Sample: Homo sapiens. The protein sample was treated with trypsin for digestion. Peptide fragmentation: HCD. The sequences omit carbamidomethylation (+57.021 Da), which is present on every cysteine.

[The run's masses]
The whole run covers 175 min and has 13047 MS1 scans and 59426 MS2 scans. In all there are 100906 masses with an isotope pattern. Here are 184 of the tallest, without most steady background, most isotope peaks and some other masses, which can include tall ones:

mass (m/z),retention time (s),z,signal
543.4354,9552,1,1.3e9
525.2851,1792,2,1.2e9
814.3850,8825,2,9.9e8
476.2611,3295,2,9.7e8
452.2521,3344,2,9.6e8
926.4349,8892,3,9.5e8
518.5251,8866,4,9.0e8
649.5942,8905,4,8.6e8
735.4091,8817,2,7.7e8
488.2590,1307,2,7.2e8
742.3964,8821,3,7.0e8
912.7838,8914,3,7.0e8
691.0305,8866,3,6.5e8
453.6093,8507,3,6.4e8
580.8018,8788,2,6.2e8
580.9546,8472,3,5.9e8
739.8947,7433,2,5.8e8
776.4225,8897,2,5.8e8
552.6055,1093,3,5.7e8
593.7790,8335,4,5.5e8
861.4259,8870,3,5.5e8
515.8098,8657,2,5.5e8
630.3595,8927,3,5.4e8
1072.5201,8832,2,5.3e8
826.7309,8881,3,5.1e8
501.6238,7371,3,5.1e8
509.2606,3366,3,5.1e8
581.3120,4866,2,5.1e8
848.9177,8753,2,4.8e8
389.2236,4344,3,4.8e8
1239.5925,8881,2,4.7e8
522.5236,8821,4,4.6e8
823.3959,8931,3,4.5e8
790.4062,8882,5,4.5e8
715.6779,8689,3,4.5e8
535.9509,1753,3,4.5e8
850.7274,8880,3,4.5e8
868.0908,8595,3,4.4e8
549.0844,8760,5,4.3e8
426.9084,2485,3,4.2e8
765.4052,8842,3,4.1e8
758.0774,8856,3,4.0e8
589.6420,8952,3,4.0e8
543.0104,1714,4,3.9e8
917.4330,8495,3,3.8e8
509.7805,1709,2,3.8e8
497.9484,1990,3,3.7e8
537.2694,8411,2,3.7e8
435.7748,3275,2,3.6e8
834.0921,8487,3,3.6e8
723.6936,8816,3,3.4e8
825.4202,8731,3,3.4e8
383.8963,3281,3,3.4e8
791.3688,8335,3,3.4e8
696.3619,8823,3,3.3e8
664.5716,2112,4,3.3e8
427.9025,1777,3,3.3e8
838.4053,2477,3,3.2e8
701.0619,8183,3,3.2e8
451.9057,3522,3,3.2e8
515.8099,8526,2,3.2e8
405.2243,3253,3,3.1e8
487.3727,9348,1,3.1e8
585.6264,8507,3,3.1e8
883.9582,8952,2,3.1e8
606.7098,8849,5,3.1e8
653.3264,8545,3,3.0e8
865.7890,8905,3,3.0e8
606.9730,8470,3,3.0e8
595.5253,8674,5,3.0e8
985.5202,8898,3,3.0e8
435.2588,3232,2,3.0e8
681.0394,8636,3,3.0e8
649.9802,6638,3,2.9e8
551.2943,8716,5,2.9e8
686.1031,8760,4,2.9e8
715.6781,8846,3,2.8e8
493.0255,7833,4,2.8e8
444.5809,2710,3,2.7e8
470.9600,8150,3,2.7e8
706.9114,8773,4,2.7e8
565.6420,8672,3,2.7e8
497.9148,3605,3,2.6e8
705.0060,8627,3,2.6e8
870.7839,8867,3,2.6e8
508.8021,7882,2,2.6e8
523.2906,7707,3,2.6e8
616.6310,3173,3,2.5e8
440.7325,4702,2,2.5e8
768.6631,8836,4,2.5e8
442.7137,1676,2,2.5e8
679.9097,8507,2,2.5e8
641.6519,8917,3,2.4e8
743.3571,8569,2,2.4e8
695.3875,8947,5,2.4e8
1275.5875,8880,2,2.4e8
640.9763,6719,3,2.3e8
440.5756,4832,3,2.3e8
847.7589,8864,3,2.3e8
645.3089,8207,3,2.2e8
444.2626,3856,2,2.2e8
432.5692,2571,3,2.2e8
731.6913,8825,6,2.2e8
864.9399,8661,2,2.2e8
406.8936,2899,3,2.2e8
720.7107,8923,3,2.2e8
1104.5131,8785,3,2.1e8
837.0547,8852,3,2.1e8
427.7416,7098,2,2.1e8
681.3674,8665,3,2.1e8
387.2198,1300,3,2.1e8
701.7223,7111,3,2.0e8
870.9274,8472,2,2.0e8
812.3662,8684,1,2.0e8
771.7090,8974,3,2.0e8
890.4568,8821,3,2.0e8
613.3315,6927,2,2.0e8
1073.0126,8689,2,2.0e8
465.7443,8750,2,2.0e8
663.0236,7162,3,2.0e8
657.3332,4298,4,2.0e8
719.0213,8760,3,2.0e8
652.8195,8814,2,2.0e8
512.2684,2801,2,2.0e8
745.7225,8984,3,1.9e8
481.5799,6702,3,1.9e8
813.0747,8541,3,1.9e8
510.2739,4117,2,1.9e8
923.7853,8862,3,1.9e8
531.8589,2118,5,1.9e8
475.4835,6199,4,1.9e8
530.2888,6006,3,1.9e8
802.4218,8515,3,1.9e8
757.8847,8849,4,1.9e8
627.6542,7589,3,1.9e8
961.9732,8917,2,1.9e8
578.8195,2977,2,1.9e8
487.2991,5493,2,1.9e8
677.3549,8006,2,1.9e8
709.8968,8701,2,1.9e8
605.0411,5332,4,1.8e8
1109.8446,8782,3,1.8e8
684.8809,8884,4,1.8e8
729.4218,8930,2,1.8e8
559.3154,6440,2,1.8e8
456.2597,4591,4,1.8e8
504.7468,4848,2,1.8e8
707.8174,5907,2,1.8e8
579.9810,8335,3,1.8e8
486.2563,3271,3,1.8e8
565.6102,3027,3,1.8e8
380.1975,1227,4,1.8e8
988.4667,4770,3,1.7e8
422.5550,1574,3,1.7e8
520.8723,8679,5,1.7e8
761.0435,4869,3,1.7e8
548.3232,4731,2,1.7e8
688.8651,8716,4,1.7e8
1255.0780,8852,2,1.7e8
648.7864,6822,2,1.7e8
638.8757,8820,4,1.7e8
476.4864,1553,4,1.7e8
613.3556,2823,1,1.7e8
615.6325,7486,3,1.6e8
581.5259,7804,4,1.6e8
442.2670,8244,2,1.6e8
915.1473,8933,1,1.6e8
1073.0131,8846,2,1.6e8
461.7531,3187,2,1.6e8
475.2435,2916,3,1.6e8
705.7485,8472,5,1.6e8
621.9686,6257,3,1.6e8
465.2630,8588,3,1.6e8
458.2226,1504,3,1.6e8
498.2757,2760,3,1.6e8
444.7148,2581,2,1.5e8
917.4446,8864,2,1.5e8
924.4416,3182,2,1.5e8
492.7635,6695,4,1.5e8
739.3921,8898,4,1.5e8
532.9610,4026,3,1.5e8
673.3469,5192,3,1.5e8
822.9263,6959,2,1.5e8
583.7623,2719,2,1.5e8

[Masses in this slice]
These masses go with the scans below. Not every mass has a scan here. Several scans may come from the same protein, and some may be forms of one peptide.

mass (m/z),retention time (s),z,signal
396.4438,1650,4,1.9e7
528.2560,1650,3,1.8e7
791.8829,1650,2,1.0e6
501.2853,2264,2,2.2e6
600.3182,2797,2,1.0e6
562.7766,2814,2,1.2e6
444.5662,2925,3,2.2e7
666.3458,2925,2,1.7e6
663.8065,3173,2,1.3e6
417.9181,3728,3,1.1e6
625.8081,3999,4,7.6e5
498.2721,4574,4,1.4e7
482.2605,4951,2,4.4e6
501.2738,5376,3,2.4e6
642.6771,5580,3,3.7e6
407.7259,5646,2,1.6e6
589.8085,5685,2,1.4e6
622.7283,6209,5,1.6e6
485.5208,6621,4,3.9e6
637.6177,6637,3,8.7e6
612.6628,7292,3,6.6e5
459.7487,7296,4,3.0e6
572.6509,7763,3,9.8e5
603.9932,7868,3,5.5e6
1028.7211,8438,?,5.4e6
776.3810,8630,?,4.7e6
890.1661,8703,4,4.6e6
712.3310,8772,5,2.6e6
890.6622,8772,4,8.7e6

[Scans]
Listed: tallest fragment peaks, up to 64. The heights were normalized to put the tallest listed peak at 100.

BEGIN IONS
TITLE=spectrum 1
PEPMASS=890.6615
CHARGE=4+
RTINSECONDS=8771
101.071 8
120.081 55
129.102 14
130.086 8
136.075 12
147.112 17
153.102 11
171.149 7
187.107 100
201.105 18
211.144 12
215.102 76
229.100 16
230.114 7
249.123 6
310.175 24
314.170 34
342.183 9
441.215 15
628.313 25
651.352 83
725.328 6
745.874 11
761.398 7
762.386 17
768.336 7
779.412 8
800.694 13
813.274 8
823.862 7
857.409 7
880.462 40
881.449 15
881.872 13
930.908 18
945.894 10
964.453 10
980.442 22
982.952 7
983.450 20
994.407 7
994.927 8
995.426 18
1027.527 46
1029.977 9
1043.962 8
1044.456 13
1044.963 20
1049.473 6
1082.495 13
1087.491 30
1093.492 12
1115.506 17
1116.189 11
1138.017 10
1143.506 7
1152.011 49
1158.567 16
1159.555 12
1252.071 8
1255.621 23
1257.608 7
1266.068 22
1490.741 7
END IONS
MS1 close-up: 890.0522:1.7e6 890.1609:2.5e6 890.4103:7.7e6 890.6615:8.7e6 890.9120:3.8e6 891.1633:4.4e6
Potential peptides:
- DVVVDLVCYRRN(deam)GHNEMDEPMFTQPLMYK as its M+2 isotope (confidence 90%)
From: 2-oxoglutarate dehydrogenase complex component E1 (OGDH, Q02218)
Peak assignments:
101.071  Q immonium
120.081  F immonium
129.102  y1-H2O
130.086  y1-NH3
136.075  Y immonium
147.112  y1
187.107  a2
201.105  int. PM-CO
211.144  int. PL
215.102  b2
229.100  int. PM
230.114  int. TQ
249.123  int. FT
310.175  y2
314.170  b3
342.183  int. PLM
441.215  y3
628.313  y10++
651.352  y5
725.328  b18+++
745.874  b12++
762.386  y6-NH3
768.336  b19+++
779.412  y6
800.694  b20+++
880.462  y7
964.453  b16++
1027.527  y8
1029.977  b17++
1087.491  b18++
1143.506  b19-NH3++
1152.011  b19++
1158.567  y9
1255.621  y10
1266.068  b21++
1490.741  b12

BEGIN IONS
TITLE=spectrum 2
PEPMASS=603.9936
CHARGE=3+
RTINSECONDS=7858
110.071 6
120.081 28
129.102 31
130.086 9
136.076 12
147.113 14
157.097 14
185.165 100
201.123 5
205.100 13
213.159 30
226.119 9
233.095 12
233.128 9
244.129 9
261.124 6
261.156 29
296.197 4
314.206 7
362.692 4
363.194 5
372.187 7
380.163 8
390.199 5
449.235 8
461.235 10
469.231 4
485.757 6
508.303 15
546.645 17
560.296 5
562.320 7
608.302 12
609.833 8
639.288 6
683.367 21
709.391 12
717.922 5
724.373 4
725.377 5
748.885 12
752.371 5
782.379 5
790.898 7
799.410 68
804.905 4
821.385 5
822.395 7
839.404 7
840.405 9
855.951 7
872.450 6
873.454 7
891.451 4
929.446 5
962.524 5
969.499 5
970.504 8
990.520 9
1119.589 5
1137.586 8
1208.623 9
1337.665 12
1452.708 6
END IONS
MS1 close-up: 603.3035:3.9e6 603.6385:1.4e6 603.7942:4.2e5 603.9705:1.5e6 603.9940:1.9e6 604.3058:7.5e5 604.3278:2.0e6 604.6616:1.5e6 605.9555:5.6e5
Potential peptides:
- VITMFVQRQVFAENK (confidence 99%)
From: X-ray repair cross-complementing protein 5 (XRCC5, P13010)
Peak assignments:
120.081  F immonium
129.102  y1-H2O
130.086  y1-NH3
147.113  y1
185.165  a2
205.100  int. TM-CO
213.159  b2
233.095  int. TM
244.129  y2-NH3
261.156  y2
296.197  b3-H2O
314.206  b3
372.187  y3-H2O
380.163  int. TMF
390.199  y3
461.235  y4
560.296  y9++
608.302  y5
609.833  y10++
683.367  y11++
748.885  y12++
790.898  y13-NH3++
799.410  y13++
855.951  y14++
1119.589  y9
Another precursor seems to contribute: FDRGYISPYFINTSK, charge 3, m/z 603.30; its peaks: y4 449.235, y5 562.320, b5 639.288, y6 709.391, b6 752.371, b7 839.404, y7 872.450, y8 969.499

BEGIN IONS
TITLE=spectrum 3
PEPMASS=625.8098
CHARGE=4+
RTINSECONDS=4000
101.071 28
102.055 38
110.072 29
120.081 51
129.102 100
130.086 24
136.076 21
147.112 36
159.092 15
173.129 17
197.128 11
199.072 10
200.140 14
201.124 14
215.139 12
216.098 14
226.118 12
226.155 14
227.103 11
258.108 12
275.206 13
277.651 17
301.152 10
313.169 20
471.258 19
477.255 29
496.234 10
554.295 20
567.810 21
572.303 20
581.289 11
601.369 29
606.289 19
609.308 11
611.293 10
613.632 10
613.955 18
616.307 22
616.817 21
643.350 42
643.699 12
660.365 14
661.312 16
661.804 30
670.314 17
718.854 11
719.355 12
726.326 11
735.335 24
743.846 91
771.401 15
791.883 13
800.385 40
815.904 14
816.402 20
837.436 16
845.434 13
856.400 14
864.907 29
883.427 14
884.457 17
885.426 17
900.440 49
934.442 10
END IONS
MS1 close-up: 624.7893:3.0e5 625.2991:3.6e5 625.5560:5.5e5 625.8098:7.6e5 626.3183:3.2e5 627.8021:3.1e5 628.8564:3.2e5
Potential peptides:
- KDQVTAQEIFQDNHEDGPTAKK as its M+1 isotope (confidence 99%)
From: X-ray repair cross-complementing protein 5 (XRCC5, P13010)
Peak assignments:
101.071  Q immonium
102.055  E immonium
110.072  H immonium
120.081  F immonium
129.102  y1-H2O
130.086  y1-NH3
147.112  y1
200.140  int. AK
201.124  y6+++
226.118  b2-H2O
227.103  b2-NH3
258.108  int. QE
275.206  y2
277.651  b5-H2O++
301.152  int. TAQ
313.169  b6-H2O++
471.258  b4
496.234  y13+++
554.295  b5-H2O
572.303  b5
601.369  y6
606.289  y11++
643.350  b6
661.312  y12-H2O++
661.804  y12-NH3++
670.314  y12++
735.335  y13-NH3++
743.846  y13++
771.401  b7
791.883  y14-NH3++
800.385  y14++
845.434  y8
856.400  y15-NH3++
864.907  y15++
883.427  b8-NH3
900.440  b8

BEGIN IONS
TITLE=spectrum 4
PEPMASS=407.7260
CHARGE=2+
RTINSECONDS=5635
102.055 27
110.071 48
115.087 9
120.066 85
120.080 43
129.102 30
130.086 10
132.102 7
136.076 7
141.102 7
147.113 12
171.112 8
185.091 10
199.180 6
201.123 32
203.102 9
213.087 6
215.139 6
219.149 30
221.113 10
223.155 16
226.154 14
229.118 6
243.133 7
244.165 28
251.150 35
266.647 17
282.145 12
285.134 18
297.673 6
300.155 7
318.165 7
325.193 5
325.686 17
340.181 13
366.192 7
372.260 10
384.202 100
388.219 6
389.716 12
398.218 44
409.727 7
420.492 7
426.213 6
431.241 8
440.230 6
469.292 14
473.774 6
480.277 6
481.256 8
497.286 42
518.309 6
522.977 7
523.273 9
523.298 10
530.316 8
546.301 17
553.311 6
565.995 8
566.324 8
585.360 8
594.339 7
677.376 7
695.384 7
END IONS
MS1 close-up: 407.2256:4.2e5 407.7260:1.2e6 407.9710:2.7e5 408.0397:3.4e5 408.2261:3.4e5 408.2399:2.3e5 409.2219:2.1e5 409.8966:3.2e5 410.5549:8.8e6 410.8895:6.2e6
Potential peptides:
- VFHLPTT (confidence 85%)
From: 2-oxoglutarate dehydrogenase complex component E1 (OGDH, Q02218)
Peak assignments:
102.055  y1-H2O
110.071  H immonium
120.066  y1
120.080  F immonium
203.102  y2-H2O
219.149  a2
221.113  y2
223.155  int. HL-CO
251.150  int. HL
285.134  int. FH
297.673  b5++
300.155  y3-H2O
318.165  y3
366.192  b3-H2O
384.202  b3
398.218  int. FHL
469.292  a4
497.286  b4
594.339  b5
677.376  b6-H2O
695.384  b6

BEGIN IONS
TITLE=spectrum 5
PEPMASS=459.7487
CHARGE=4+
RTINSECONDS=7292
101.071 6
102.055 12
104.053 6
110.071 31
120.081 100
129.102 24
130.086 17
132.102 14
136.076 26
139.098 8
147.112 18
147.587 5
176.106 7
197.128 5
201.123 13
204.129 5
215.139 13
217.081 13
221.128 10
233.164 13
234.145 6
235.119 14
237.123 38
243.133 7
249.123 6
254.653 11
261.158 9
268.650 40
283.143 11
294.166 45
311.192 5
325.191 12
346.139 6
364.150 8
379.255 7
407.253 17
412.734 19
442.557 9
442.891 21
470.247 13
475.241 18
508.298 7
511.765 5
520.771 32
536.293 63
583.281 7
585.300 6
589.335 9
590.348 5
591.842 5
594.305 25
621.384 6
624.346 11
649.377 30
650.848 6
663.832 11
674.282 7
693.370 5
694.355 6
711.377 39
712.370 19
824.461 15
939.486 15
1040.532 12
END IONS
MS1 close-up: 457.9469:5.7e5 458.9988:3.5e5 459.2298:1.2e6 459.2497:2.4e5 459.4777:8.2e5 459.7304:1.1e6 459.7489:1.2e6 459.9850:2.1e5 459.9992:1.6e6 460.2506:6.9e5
Potential peptides:
- RHIEIFTDLSSRFSK (confidence 99%)
From: X-ray repair cross-complementing protein 5 (XRCC5, P13010)
Peak assignments:
102.055  E immonium
110.071  H immonium
120.081  F immonium
129.102  y1-H2O
130.086  y1-NH3
147.112  y1
147.587  b2++
201.123  int. LS
204.129  b3++
215.139  int. IE-CO
217.081  int. TD
221.128  int. FT-CO
233.164  int. IF-CO
234.145  y2
243.133  int. IE
249.123  int. FT
261.158  int. IF
268.650  b4++
294.166  b2
325.191  b5++
346.139  int. FTD-H2O
364.150  int. FTD
379.255  a3
407.253  b3
412.734  y7++
470.247  y8++
508.298  a4
511.765  y9-H2O++
520.771  y9++
536.293  b4
585.300  y10-H2O++
594.305  y10++
621.384  a5
624.346  y5
649.377  b5
650.848  y11++
693.370  y6-H2O
694.355  y6-NH3
711.377  y6
824.461  y7
939.486  y8
1040.532  y9

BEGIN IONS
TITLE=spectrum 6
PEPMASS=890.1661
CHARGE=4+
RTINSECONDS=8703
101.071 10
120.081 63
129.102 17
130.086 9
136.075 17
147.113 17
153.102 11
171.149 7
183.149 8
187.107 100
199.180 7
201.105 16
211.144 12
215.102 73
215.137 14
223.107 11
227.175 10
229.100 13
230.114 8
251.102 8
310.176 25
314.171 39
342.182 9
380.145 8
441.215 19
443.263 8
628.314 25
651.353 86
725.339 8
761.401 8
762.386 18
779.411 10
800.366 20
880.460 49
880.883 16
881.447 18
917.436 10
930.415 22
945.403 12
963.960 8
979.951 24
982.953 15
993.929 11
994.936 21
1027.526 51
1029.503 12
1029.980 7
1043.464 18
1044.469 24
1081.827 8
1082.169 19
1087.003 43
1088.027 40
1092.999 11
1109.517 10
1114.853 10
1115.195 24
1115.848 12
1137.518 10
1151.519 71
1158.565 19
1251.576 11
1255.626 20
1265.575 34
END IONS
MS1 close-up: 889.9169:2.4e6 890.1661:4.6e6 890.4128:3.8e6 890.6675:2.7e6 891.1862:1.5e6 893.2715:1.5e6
Potential peptides:
- DVVVDLVCYRRNGHNEMDEPMFTQPLMYK as its M+1 isotope (confidence 99%)
From: 2-oxoglutarate dehydrogenase complex component E1 (OGDH, Q02218)
Peak assignments:
101.071  Q immonium
120.081  F immonium
129.102  y1-H2O
130.086  y1-NH3
136.075  Y immonium
147.113  y1
183.149  int. PL-CO
187.107  a2
201.105  int. PM-CO
211.144  int. PL
215.102  b2
229.100  int. PM
230.114  int. TQ
310.176  y2
314.171  b3
342.182  int. PLM
441.215  y3
628.314  y10++
651.353  y5
762.386  y6-NH3
779.411  y6
800.366  b20+++
880.460  y7
963.960  b16++
1027.526  y8
1081.827  y26+++
1082.169  y26+++ isotope
1087.003  b18++
1114.853  y27+++
1115.195  y27+++ isotope
1137.518  b28+++
1151.519  b19++
1158.565  y9
1255.626  y10
1265.575  b21++

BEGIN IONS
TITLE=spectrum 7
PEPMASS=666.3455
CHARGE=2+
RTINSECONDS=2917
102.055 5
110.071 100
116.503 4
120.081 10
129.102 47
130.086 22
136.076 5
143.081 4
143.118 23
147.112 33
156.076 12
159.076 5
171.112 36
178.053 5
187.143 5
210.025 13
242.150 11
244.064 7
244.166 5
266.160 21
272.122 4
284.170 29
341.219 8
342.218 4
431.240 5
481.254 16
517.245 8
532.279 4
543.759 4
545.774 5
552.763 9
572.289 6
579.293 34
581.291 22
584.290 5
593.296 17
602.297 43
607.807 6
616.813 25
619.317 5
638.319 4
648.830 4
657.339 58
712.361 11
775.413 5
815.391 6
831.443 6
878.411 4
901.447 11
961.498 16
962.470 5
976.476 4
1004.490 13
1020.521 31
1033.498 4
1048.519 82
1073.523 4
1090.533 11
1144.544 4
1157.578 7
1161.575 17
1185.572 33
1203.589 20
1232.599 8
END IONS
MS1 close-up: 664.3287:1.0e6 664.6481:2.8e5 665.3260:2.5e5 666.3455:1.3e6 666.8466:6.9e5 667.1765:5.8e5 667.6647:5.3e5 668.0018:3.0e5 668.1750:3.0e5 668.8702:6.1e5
Potential peptides:
- VAAEWRSTFHK (confidence 99%)
From: 2-oxoglutarate dehydrogenase complex component E1 (OGDH, Q02218)
Peak assignments:
102.055  E immonium
110.071  H immonium
120.081  F immonium
129.102  y1-H2O
130.086  y1-NH3
143.081  int. AA
143.118  a2
147.112  y1
171.112  b2
242.150  b3
266.160  y2-H2O
272.122  int. AAE
284.170  y2
431.240  y3
481.254  y7++
532.279  y4
545.774  y8++
572.289  y9-H2O++
581.291  y9++
584.290  b10-H2O++
593.296  b10++
602.297  y5-NH3
607.807  y10-H2O++
616.813  y10++
619.317  y5
657.339  precursor-H2O++
775.413  y6
901.447  b8
961.498  y7
1020.521  a9
1048.519  b9
1073.523  y8-NH3
1090.533  y8
1144.544  y9-NH3
1157.578  a10
1161.575  y9
1185.572  b10
1232.599  y10

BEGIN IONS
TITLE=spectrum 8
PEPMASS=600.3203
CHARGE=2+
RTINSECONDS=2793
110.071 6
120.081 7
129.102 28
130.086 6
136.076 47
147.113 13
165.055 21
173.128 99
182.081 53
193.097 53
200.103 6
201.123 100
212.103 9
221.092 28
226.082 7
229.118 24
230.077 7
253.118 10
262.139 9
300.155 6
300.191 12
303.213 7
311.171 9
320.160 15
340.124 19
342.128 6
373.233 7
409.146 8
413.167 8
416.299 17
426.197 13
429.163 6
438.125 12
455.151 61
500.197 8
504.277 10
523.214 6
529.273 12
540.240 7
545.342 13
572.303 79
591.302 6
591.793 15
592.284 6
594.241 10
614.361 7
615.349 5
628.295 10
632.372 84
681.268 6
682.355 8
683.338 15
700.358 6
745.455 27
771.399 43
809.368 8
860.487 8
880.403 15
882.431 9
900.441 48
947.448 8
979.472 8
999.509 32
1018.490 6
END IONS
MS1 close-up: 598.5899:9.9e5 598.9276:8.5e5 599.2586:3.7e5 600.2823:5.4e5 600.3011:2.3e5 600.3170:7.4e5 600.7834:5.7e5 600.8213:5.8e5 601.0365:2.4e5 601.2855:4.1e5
Potential peptides:
- SLVEAQPNVDK (confidence 90%)
From: 2-oxoglutarate dehydrogenase complex component E1 (OGDH, Q02218)
Peak assignments:
129.102  y1-H2O
130.086  y1-NH3
147.113  y1
173.128  a2
201.123  b2
262.139  y2
300.155  int. VEA
300.191  b3
311.171  int. PNV
426.197  int. EAQP
572.303  y5
682.355  y6-H2O
683.338  y6-NH3
700.358  y6
771.399  y7
882.431  y8-H2O
900.441  y8
999.509  y9

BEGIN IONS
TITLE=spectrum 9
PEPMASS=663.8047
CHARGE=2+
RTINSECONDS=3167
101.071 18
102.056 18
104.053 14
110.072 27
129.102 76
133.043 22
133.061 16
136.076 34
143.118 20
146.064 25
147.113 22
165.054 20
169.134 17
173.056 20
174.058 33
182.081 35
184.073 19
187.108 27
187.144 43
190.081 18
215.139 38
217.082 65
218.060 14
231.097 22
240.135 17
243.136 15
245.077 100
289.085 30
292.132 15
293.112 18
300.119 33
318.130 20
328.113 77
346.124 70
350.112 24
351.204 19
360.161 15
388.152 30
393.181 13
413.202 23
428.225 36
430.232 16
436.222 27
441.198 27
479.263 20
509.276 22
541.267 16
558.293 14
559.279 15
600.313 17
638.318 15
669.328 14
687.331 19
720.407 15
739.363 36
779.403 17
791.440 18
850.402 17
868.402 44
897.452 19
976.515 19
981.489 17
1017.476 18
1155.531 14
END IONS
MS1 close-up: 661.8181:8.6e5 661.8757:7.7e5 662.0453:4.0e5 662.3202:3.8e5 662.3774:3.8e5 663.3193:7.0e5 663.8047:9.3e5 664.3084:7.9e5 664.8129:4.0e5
Potential peptides:
- DETLETEKAQY (confidence 99%)
From: Alpha-centractin (ACTR1A, P61163)
Peak assignments:
101.071  Q immonium
102.056  E immonium
136.076  Y immonium
182.081  y1
217.082  a2
245.077  b2
293.112  y2-NH3
318.130  a3
328.113  b3-H2O
346.124  b3
430.232  int. TEKA
441.198  b4-H2O
509.276  y4
638.318  y5
739.363  y6
850.402  y7-H2O
868.402  y7
981.489  y8
1017.476  b9

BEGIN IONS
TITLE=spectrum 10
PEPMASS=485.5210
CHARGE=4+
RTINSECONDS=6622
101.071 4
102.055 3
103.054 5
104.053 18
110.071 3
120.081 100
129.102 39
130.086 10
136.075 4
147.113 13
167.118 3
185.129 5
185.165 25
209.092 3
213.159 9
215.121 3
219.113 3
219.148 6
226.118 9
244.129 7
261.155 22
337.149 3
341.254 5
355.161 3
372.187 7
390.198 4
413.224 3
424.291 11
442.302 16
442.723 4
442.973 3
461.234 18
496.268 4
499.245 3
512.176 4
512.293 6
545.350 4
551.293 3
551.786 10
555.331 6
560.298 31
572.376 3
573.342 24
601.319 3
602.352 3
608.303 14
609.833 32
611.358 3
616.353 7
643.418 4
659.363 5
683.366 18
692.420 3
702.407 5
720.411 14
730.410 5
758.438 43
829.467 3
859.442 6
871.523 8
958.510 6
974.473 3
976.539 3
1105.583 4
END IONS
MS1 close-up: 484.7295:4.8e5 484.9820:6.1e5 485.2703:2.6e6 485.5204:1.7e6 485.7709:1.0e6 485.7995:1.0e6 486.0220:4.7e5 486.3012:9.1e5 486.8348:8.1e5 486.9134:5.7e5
Potential peptides:
- KVITMFVQRQVFAENK as its M+1 isotope (confidence 99%)
From: X-ray repair cross-complementing protein 5 (XRCC5, P13010)
Peak assignments:
101.071  Q immonium
102.055  E immonium
104.053  M immonium
120.081  F immonium
129.102  y1-H2O
130.086  y1-NH3
147.113  y1
185.165  int. VI-CO
213.159  int. VI
219.113  int. FA
244.129  y2-NH3
261.155  y2
341.254  b3
372.187  y3-H2O
390.198  y3
413.224  int. QRQ
424.291  b4-H2O
442.302  b4
461.234  y4
496.268  y8++
512.293  int. VQRQ
545.350  a5
551.293  y9-H2O++
551.786  y9-NH3++
555.331  b5-H2O
560.298  y9++
573.342  b5
601.319  y10-NH3++
608.303  y5
609.833  y10++
616.353  b10++
683.366  y11++
692.420  a6
720.411  b6
730.410  b12-H2O++

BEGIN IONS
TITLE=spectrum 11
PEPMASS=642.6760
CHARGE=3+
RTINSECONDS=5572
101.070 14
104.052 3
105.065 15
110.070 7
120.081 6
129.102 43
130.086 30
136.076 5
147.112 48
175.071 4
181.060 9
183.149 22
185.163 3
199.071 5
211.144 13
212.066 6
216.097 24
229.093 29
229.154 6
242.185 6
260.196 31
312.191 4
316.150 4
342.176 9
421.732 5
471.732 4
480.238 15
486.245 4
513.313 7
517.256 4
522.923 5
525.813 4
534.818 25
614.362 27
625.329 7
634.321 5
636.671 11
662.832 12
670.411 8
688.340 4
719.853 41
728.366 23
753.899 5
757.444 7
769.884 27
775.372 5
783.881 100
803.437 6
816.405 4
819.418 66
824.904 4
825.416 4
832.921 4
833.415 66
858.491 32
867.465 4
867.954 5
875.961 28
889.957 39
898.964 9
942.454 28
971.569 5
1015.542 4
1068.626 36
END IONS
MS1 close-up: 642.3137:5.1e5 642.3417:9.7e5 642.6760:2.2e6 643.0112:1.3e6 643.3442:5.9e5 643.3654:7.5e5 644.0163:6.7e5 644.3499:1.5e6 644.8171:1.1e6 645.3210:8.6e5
Potential peptides:
- SSQVQRRFFMGNQVLK as its M+1 isotope (confidence 98%)
From: X-ray repair cross-complementing protein 5 (XRCC5, P13010)
Peak assignments:
101.070  Q immonium
104.052  M immonium
120.081  F immonium
129.102  y1-H2O
130.086  y1-NH3
147.112  y1
175.071  b2
216.097  int. SQ
242.185  y2-H2O
260.196  y2
342.176  int. NQV
421.732  b7++
634.321  b10++
636.671  precursor-NH3+++
662.832  b11++
719.853  b12++
753.899  y12-NH3++
775.372  b13-NH3++
783.881  b13++
803.437  y13-NH3++
824.904  b14-NH3++
833.415  b14++
867.465  y14-NH3++
889.957  b15++

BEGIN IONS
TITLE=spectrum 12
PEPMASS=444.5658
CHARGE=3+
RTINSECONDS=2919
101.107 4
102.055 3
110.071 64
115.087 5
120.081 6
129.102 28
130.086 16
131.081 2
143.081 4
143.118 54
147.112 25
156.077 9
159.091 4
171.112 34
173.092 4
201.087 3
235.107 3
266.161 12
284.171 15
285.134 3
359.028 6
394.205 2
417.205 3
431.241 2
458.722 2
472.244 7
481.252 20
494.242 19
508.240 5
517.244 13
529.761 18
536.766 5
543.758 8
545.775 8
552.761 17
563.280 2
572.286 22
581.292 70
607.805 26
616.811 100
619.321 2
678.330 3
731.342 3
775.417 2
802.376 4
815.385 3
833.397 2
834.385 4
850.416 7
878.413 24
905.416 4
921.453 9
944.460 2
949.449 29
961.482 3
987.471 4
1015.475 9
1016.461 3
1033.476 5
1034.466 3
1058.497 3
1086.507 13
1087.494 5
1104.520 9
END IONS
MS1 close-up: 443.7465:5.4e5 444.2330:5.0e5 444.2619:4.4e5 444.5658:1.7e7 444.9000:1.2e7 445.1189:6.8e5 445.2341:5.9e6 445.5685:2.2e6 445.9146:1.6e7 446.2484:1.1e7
Same neutral mass as scan 7, in a different charge state and at about the same time. Shared peaks include that scan's y2, y3, y5, y6, y7++, y8++, y9++ and y10++.
Potential peptides:
- VAAEWRSTFHK (confidence 99%)
From: 2-oxoglutarate dehydrogenase complex component E1 (OGDH, Q02218)
Peak assignments:
101.107  K immonium
102.055  E immonium
110.071  H immonium
115.087  int. AA-CO
120.081  F immonium
129.102  y1-H2O
130.086  y1-NH3
143.081  int. AA
143.118  a2
147.112  y1
159.091  W immonium
171.112  b2
173.092  int. AE-CO
201.087  int. AE
266.161  y2-H2O
284.171  y2
285.134  int. FH
431.241  y3
472.244  y7-H2O++
481.252  y7++
536.766  y8-H2O++
545.775  y8++
572.286  y9-H2O++
581.292  y9++
607.805  y10-H2O++
616.811  y10++
619.321  y5
775.417  y6

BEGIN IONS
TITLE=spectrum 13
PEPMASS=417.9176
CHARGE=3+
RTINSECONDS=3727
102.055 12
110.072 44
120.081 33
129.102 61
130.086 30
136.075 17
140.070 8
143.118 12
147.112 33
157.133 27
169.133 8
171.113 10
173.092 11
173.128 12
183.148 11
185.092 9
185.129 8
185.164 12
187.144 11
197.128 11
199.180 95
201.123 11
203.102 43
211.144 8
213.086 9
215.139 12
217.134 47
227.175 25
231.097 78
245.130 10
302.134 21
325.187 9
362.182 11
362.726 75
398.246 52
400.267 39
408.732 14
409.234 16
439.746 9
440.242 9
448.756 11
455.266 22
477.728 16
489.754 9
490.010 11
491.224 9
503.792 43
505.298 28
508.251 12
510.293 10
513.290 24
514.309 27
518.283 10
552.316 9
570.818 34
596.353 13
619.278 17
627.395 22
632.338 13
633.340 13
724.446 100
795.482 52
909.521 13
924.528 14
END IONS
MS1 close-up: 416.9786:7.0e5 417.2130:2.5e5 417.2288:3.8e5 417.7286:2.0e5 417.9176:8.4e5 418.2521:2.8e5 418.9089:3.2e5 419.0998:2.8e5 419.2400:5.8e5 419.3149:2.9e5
Potential peptides:
- LLTEAPLNPRK (confidence 99%)
From: Alpha-centractin (ACTR1A, P61163)
Peak assignments:
102.055  E immonium
129.102  y1-H2O
130.086  y1-NH3
147.112  y1
199.180  a2
227.175  b2
302.134  int. TEA
325.187  int. PLN
362.726  y6++
398.246  y7++
400.267  y3
510.293  b5-H2O
513.290  y9++
514.309  y4
627.395  y5
724.446  y6
795.482  y7
924.528  y8

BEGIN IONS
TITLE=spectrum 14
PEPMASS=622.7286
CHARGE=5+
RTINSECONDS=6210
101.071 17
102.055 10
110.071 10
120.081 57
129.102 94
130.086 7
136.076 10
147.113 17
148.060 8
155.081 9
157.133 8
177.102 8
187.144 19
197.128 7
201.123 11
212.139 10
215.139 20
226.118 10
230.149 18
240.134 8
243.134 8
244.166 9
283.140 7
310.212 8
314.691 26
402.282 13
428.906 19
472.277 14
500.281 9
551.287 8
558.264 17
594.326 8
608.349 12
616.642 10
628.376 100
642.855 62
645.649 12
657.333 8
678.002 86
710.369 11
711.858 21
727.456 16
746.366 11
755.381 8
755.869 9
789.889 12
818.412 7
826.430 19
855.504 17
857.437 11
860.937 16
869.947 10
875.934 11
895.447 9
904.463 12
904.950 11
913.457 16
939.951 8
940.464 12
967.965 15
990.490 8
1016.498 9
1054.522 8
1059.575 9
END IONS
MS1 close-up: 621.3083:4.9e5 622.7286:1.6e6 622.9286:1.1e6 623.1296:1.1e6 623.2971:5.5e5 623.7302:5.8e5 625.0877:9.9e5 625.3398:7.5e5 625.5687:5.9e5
Potential peptides:
- TKPARVITTHTSGWDSSPGAGFQVPEVRK (confidence 90%)
From: MAP6 domain-containing protein 1 (MAP6D1, Q9H9H5)
Peak assignments:
101.071  Q immonium
102.055  E immonium
110.071  H immonium
120.081  F immonium
129.102  y1-H2O
130.086  y1-NH3
147.113  y1
155.081  int. PG
187.144  int. IT-CO
197.128  int. VP
212.139  b2-H2O
215.139  int. IT
226.118  int. PGA
230.149  b2
283.140  int. PGAG
314.691  y5++
402.282  y3
428.906  y12+++
551.287  b15+++
558.264  int. PGAGFQ
594.326  y11++
628.376  y5
642.855  y12++
826.430  b15++
855.504  y7
860.937  b16-H2O++
869.947  b16++
904.463  b17-H2O++
904.950  b17-NH3++
913.457  b17++
990.490  b19++
1054.522  b21++

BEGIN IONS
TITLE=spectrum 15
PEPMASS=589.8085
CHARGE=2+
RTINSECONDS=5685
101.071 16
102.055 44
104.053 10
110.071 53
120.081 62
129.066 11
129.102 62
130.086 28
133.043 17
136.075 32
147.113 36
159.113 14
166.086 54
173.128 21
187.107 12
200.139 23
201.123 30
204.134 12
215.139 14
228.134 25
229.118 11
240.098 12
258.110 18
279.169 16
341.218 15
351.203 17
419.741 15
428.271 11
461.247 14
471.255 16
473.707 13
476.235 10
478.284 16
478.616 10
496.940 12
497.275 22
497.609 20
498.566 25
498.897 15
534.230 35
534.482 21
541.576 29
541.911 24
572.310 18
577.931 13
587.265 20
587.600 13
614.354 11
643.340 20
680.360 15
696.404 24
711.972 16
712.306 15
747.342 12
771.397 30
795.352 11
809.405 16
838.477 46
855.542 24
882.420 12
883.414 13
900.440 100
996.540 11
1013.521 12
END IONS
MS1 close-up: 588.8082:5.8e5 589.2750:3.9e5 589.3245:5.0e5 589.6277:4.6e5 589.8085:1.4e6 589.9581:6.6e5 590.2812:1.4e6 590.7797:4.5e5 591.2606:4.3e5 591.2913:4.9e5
Potential peptides:
- KDQVTAQEIF (confidence 99%)
From: X-ray repair cross-complementing protein 5 (XRCC5, P13010)
Peak assignments:
101.071  Q immonium
102.055  E immonium
120.081  F immonium
166.086  y1
279.169  y2
471.255  b4
643.340  b6
771.397  b7
883.414  b8-NH3
900.440  b8
1013.521  b9

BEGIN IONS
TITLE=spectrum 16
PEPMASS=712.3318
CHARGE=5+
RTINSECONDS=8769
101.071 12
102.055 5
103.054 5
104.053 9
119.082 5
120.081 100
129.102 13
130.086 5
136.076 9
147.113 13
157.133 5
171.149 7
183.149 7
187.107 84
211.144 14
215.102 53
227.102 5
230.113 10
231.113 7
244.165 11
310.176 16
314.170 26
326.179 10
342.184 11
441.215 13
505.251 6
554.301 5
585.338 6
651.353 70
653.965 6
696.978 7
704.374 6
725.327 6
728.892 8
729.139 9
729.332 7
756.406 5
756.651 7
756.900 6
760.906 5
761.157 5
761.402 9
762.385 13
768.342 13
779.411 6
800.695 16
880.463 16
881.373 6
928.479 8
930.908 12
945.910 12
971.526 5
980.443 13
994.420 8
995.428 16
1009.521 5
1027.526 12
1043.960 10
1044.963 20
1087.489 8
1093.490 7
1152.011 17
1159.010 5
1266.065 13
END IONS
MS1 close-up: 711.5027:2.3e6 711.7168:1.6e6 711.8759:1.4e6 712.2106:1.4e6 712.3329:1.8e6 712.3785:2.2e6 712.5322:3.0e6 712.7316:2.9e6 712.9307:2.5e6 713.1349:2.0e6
Potential peptides:
- DVVVDLVCYRRN(deam)GHNEMDEPMFTQPLMYK (confidence 60%)
- DVVVDLVCYRRNGHN(deam)EMDEPMFTQPLMYK (confidence 15%)
Localization is not certain.
From: 2-oxoglutarate dehydrogenase complex component E1 (OGDH, Q02218), if the peptide is right
Peak assignments, taking the likeliest candidate:
101.071  Q immonium
102.055  E immonium
104.053  M immonium
120.081  F immonium
129.102  y1-H2O
130.086  y1-NH3
136.076  Y immonium
147.113  y1
183.149  int. PL-CO
187.107  a2
211.144  int. PL
215.102  b2
227.102  int. EP
230.113  int. TQ
310.176  y2
314.170  b3
326.179  y5++
342.184  int. PLM
441.215  y3
505.251  int. PLMY
554.301  y4
651.353  y5
725.327  b18+++
762.385  y6-NH3
768.342  b19+++
779.411  y6
800.695  b20+++
880.463  y7
1009.521  y8-H2O
1027.526  y8
1087.489  b18++
1152.011  b19++
1266.065  b21++

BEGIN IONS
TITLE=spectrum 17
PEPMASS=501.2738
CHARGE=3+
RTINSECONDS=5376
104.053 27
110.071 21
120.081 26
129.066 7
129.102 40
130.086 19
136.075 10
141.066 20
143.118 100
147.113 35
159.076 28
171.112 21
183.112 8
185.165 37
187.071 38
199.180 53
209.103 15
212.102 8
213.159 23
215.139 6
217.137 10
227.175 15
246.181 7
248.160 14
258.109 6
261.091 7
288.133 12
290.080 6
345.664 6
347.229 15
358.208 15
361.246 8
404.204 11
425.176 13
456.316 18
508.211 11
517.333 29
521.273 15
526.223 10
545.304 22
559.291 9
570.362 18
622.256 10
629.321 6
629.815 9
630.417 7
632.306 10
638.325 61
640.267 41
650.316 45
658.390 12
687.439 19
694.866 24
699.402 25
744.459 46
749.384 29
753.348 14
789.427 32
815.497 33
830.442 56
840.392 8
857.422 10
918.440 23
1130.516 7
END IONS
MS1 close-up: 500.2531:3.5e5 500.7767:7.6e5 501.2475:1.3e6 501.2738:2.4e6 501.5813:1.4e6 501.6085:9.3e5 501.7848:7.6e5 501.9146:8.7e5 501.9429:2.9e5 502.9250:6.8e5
Potential peptides:
- ILGTFLGRDGNPNK (confidence 90%)
From: Ankyrin repeat and IBR domain-containing protein 1 (ANKIB1, Q9P2G1)
Peak assignments:
120.081  F immonium
129.102  y1-H2O
130.086  y1-NH3
147.113  y1
199.180  a2
227.175  b2
358.208  y3
559.291  y10++
629.321  y12-H2O++
629.815  y12-NH3++
638.325  y12++
694.866  y13++
840.392  y8-NH3
857.422  y8

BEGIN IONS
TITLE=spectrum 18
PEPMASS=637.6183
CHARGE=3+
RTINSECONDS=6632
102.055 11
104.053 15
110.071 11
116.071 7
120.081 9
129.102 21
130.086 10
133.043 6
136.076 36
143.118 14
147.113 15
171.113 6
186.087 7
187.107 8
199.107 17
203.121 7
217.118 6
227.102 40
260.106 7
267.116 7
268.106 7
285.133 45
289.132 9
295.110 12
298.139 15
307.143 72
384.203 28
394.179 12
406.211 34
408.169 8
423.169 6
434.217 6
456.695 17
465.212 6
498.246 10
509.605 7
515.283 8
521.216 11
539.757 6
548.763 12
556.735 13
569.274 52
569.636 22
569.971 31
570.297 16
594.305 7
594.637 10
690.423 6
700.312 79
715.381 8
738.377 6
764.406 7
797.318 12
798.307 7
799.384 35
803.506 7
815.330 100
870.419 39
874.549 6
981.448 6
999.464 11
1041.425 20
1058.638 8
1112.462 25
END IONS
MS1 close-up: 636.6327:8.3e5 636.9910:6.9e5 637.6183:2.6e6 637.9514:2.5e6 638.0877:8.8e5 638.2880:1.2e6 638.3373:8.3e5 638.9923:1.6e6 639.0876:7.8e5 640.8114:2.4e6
Potential peptides:
- FHVNSDDPEAVMYVCK (confidence 99%)
From: 2-oxoglutarate dehydrogenase complex component E1 (OGDH, Q02218)
Peak assignments:
102.055  E immonium
104.053  M immonium
110.071  H immonium
120.081  F immonium
129.102  y1-H2O
130.086  y1-NH3
133.043  C(cam) immonium
136.076  Y immonium
143.118  int. AV-CO
147.113  y1
171.113  int. AV
199.107  int. PE-CO
227.102  int. PE
260.106  int. VC
267.116  int. MY-CO
285.133  b2
289.132  y2-H2O
295.110  int. MY
298.139  int. PEA
307.143  y2
384.203  b3
394.179  int. VMY
406.211  y3
408.169  b7++
423.169  int. YVC
456.695  b8++
465.212  int. AVMY
498.246  b4
521.216  b9++
539.757  y9-H2O++
548.763  y9++
556.735  b10++
569.274  y4
797.318  b7-H2O
798.307  b7-NH3
799.384  y6
815.330  b7
870.419  y7
981.448  y8-H2O
999.464  y8
1041.425  b9
1112.462  b10

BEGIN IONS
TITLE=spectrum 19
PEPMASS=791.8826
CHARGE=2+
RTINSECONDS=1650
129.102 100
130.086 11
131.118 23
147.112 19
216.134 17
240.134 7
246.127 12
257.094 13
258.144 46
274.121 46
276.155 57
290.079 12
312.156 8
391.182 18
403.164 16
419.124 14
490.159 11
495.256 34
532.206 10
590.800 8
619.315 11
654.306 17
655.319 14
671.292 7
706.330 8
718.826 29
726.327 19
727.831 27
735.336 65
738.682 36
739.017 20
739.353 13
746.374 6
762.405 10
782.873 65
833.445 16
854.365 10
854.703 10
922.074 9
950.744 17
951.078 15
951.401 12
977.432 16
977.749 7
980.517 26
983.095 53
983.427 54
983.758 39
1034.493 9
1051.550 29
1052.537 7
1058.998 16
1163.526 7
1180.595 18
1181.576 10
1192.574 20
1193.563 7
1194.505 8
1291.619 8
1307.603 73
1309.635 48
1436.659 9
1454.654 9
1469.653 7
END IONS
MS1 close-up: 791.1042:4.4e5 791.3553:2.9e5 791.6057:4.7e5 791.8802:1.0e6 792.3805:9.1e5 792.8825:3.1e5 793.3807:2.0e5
Potential peptides:
- ICEEAFARSKDEK (confidence 99%)
From: 2-oxoglutarate dehydrogenase complex component E1 (OGDH, Q02218)
Peak assignments:
129.102  y1-H2O
130.086  y1-NH3
147.112  y1
216.134  int. SK
246.127  a2
258.144  y2-H2O
274.121  b2
276.155  y2
290.079  int. CE
391.182  y3
403.164  b3
419.124  int. CEE
490.159  int. CEEA
532.206  b4
590.800  y10++
654.306  b11++
655.319  y11++
718.826  b12++
726.327  y12-H2O++
735.336  y12++
762.405  y6
782.873  precursor-H2O++
833.445  y7
980.517  y8
1051.550  y9
1180.595  y10
1192.574  b10
1291.619  y11-H2O
1307.603  b11
1309.635  y11
1469.653  y12

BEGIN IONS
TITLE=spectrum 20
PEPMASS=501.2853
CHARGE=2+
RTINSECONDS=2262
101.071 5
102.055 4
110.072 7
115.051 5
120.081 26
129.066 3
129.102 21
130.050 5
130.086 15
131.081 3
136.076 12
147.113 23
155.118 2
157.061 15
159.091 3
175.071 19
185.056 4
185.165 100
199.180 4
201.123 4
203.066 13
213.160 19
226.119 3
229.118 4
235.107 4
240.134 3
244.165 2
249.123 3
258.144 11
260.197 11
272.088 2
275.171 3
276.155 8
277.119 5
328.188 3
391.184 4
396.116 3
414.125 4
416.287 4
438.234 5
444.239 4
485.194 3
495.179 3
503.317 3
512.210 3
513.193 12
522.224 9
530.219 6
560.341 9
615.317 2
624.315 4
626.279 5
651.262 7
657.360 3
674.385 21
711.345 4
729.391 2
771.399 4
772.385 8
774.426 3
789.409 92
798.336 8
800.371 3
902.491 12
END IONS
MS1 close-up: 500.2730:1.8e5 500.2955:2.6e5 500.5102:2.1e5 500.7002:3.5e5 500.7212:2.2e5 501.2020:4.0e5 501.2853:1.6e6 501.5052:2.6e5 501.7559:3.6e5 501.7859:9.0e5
Potential peptides:
- VIDNGSGVIK (confidence 99%)
From: Alpha-centractin (ACTR1A, P61163) (or a close relative)
Peak assignments:
129.102  y1-H2O
130.086  y1-NH3
147.113  y1
185.165  a2
201.123  int. ID-CO
213.160  b2
229.118  int. ID
260.197  y2
328.188  b3
416.287  y4
503.317  y5
560.341  y6
626.279  b7-NH3
657.360  y7-NH3
674.385  y7
771.399  y8-H2O
772.385  y8-NH3
789.409  y8
902.491  y9

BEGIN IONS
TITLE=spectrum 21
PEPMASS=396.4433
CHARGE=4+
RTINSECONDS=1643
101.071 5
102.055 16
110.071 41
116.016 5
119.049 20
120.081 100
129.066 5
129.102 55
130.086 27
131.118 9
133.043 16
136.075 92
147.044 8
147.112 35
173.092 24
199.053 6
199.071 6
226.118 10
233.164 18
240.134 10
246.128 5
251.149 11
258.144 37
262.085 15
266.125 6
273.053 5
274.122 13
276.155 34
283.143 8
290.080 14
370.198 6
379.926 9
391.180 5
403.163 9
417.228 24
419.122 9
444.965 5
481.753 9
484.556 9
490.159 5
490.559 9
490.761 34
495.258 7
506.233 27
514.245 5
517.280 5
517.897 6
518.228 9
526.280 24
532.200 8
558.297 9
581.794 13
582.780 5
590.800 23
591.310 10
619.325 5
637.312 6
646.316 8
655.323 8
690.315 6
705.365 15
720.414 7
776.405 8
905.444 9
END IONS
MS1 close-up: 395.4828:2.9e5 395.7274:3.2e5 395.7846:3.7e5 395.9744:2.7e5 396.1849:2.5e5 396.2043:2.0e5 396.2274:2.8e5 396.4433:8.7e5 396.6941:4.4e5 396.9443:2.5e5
Same neutral mass as scan 19, in a different charge state and at about the same time. Recurring here: scan 19's b2, b3, b4, y1, y2, y3, y10++ and y11++.
Potential peptides:
- ICEEAFARSKDEK (confidence 99%)
From: 2-oxoglutarate dehydrogenase complex component E1 (OGDH, Q02218)
Peak assignments:
102.055  E immonium
120.081  F immonium
129.102  y1-H2O
130.086  y1-NH3
133.043  C(cam) immonium
147.112  y1
246.128  a2
258.144  y2-H2O
262.085  int. CE-CO
274.122  b2
276.155  y2
290.080  int. CE
391.180  y3
403.163  b3
417.228  y7++
419.122  int. CEE
481.753  y8-H2O++
490.159  int. CEEA
490.559  y12+++
490.761  y8++
517.280  y9-H2O++
526.280  y9++
532.200  b4
581.794  y10-H2O++
590.800  y10++
646.316  y11-H2O++
655.323  y11++

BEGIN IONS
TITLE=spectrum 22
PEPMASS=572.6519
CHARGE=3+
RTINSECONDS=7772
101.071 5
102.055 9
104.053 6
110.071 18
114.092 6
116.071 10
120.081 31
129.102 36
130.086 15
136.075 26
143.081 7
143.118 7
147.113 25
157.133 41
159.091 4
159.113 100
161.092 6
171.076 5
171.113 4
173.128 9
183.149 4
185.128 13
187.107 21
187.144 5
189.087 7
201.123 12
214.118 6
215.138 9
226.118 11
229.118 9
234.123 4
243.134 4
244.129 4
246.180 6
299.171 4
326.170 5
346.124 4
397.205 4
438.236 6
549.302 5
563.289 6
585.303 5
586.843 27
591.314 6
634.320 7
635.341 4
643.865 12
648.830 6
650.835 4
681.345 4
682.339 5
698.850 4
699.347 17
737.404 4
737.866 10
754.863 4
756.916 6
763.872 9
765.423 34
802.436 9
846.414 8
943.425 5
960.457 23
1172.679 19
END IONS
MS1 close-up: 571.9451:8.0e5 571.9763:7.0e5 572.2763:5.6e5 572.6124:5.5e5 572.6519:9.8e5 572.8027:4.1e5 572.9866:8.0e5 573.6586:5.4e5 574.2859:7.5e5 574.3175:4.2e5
Potential peptides:
- SVGSVNPAENFRVLVK (confidence 90%)
From: X-ray repair cross-complementing protein 5 (XRCC5, P13010)
Peak assignments:
102.055  E immonium
120.081  F immonium
129.102  y1-H2O
130.086  y1-NH3
147.113  y1
159.113  a2
187.107  b2
214.118  int. VN
226.118  b3-H2O
244.129  b3
246.180  y2
586.843  y10++
643.865  y11++
756.916  y14-NH3++
765.423  y14++
1172.679  y10

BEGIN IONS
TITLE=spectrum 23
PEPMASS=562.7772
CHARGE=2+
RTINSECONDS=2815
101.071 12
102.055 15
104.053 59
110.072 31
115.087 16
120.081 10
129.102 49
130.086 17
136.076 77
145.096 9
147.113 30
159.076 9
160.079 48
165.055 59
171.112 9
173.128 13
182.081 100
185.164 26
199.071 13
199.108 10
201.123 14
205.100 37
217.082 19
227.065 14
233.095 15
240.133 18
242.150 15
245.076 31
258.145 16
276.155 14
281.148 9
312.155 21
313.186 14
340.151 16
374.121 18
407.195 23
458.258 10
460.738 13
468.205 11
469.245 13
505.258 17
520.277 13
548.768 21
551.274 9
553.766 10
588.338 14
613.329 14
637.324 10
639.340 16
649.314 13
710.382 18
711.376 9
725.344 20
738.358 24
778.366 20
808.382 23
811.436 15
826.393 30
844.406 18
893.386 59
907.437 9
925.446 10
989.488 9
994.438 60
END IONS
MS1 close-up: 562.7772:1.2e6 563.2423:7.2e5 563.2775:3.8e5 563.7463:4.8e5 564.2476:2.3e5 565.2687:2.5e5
Potential peptides:
- EDIQKETVY (confidence 99%)
From: X-ray repair cross-complementing protein 5 (XRCC5, P13010)
Peak assignments:
101.071  Q immonium
102.055  a1
136.076  Y immonium
182.081  y1
217.082  a2
227.065  b2-H2O
245.076  b2
281.148  y2
340.151  b3-H2O
458.258  int. KETV
468.205  b4-H2O
553.766  precursor-H2O++
639.340  y5
725.344  b6-H2O
826.393  b7-H2O
844.406  b7

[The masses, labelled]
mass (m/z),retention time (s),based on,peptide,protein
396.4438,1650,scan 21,ICEEAFARSKDEK,OGDH
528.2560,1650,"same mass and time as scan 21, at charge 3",ICEEAFARSKDEK,OGDH
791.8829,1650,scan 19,ICEEAFARSKDEK,OGDH
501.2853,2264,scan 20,VIDNGSGVIK,ACTR1A (or a close relative)
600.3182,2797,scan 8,SLVEAQPNVDK,OGDH
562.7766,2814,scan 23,EDIQKETVY,XRCC5
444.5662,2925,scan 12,VAAEWRSTFHK,OGDH
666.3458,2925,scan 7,VAAEWRSTFHK,OGDH
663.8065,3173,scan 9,DETLETEKAQY,ACTR1A
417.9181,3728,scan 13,LLTEAPLNPRK,ACTR1A
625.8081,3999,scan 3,KDQVTAQEIFQDNHEDGPTAKK as its M+1 isotope,XRCC5
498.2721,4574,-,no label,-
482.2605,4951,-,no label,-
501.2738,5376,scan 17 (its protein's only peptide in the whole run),ILGTFLGRDGNPNK,ANKIB1 (rests on one peptide)
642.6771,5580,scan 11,SSQVQRRFFMGNQVLK as its M+1 isotope,XRCC5
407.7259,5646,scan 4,VFHLPTT,OGDH
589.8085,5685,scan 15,KDQVTAQEIF,XRCC5
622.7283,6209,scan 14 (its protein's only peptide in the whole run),TKPARVITTHTSGWDSSPGAGFQVPEVRK,MAP6D1 (rests on one peptide)
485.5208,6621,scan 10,KVITMFVQRQVFAENK as its M+1 isotope,XRCC5
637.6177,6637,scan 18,FHVNSDDPEAVMYVCK,OGDH
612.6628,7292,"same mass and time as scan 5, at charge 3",RHIEIFTDLSSRFSK,XRCC5
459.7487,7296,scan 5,RHIEIFTDLSSRFSK,XRCC5
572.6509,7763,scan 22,SVGSVNPAENFRVLVK,XRCC5
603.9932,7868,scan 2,VITMFVQRQVFAENK,XRCC5
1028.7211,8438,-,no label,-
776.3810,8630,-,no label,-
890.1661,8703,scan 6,DVVVDLVCYRRNGHNEMDEPMFTQPLMYK as its M+1 isotope,OGDH
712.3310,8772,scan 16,DVVVDLVCYRRN(deam)GHNEMDEPMFTQPLMYK (uncertain),"OGDH, if the peptide is right"
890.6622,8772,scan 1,DVVVDLVCYRRN(deam)GHNEMDEPMFTQPLMYK as its M+2 isotope,OGDH

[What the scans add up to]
- Scans 1, 4, 6, 7, 8, 12, 18, 19 and 21: 6 peptides of 2-oxoglutarate dehydrogenase complex component E1 (OGDH, Q02218). These scans cover residues 112-122, 185-191, 473-528 and 565-577 of its 1023 residues. Scan 16 may belong here too.
- Scans 2, 3, 5, 10, 11, 15, 22 and 23: 8 peptides of X-ray repair cross-complementing protein 5 (XRCC5, P13010). These scans cover residues 36-51, 130-144, 287-295, 348-363, 545-566 and 588-603 of its 732 residues.
- Scans 9, 13 and 20: 3 peptides of Alpha-centractin (ACTR1A, P61163). These scans cover residues 13-22, 109-119 and 231-241 of its 376 residues. 1 of the peptides could also come from a close relative.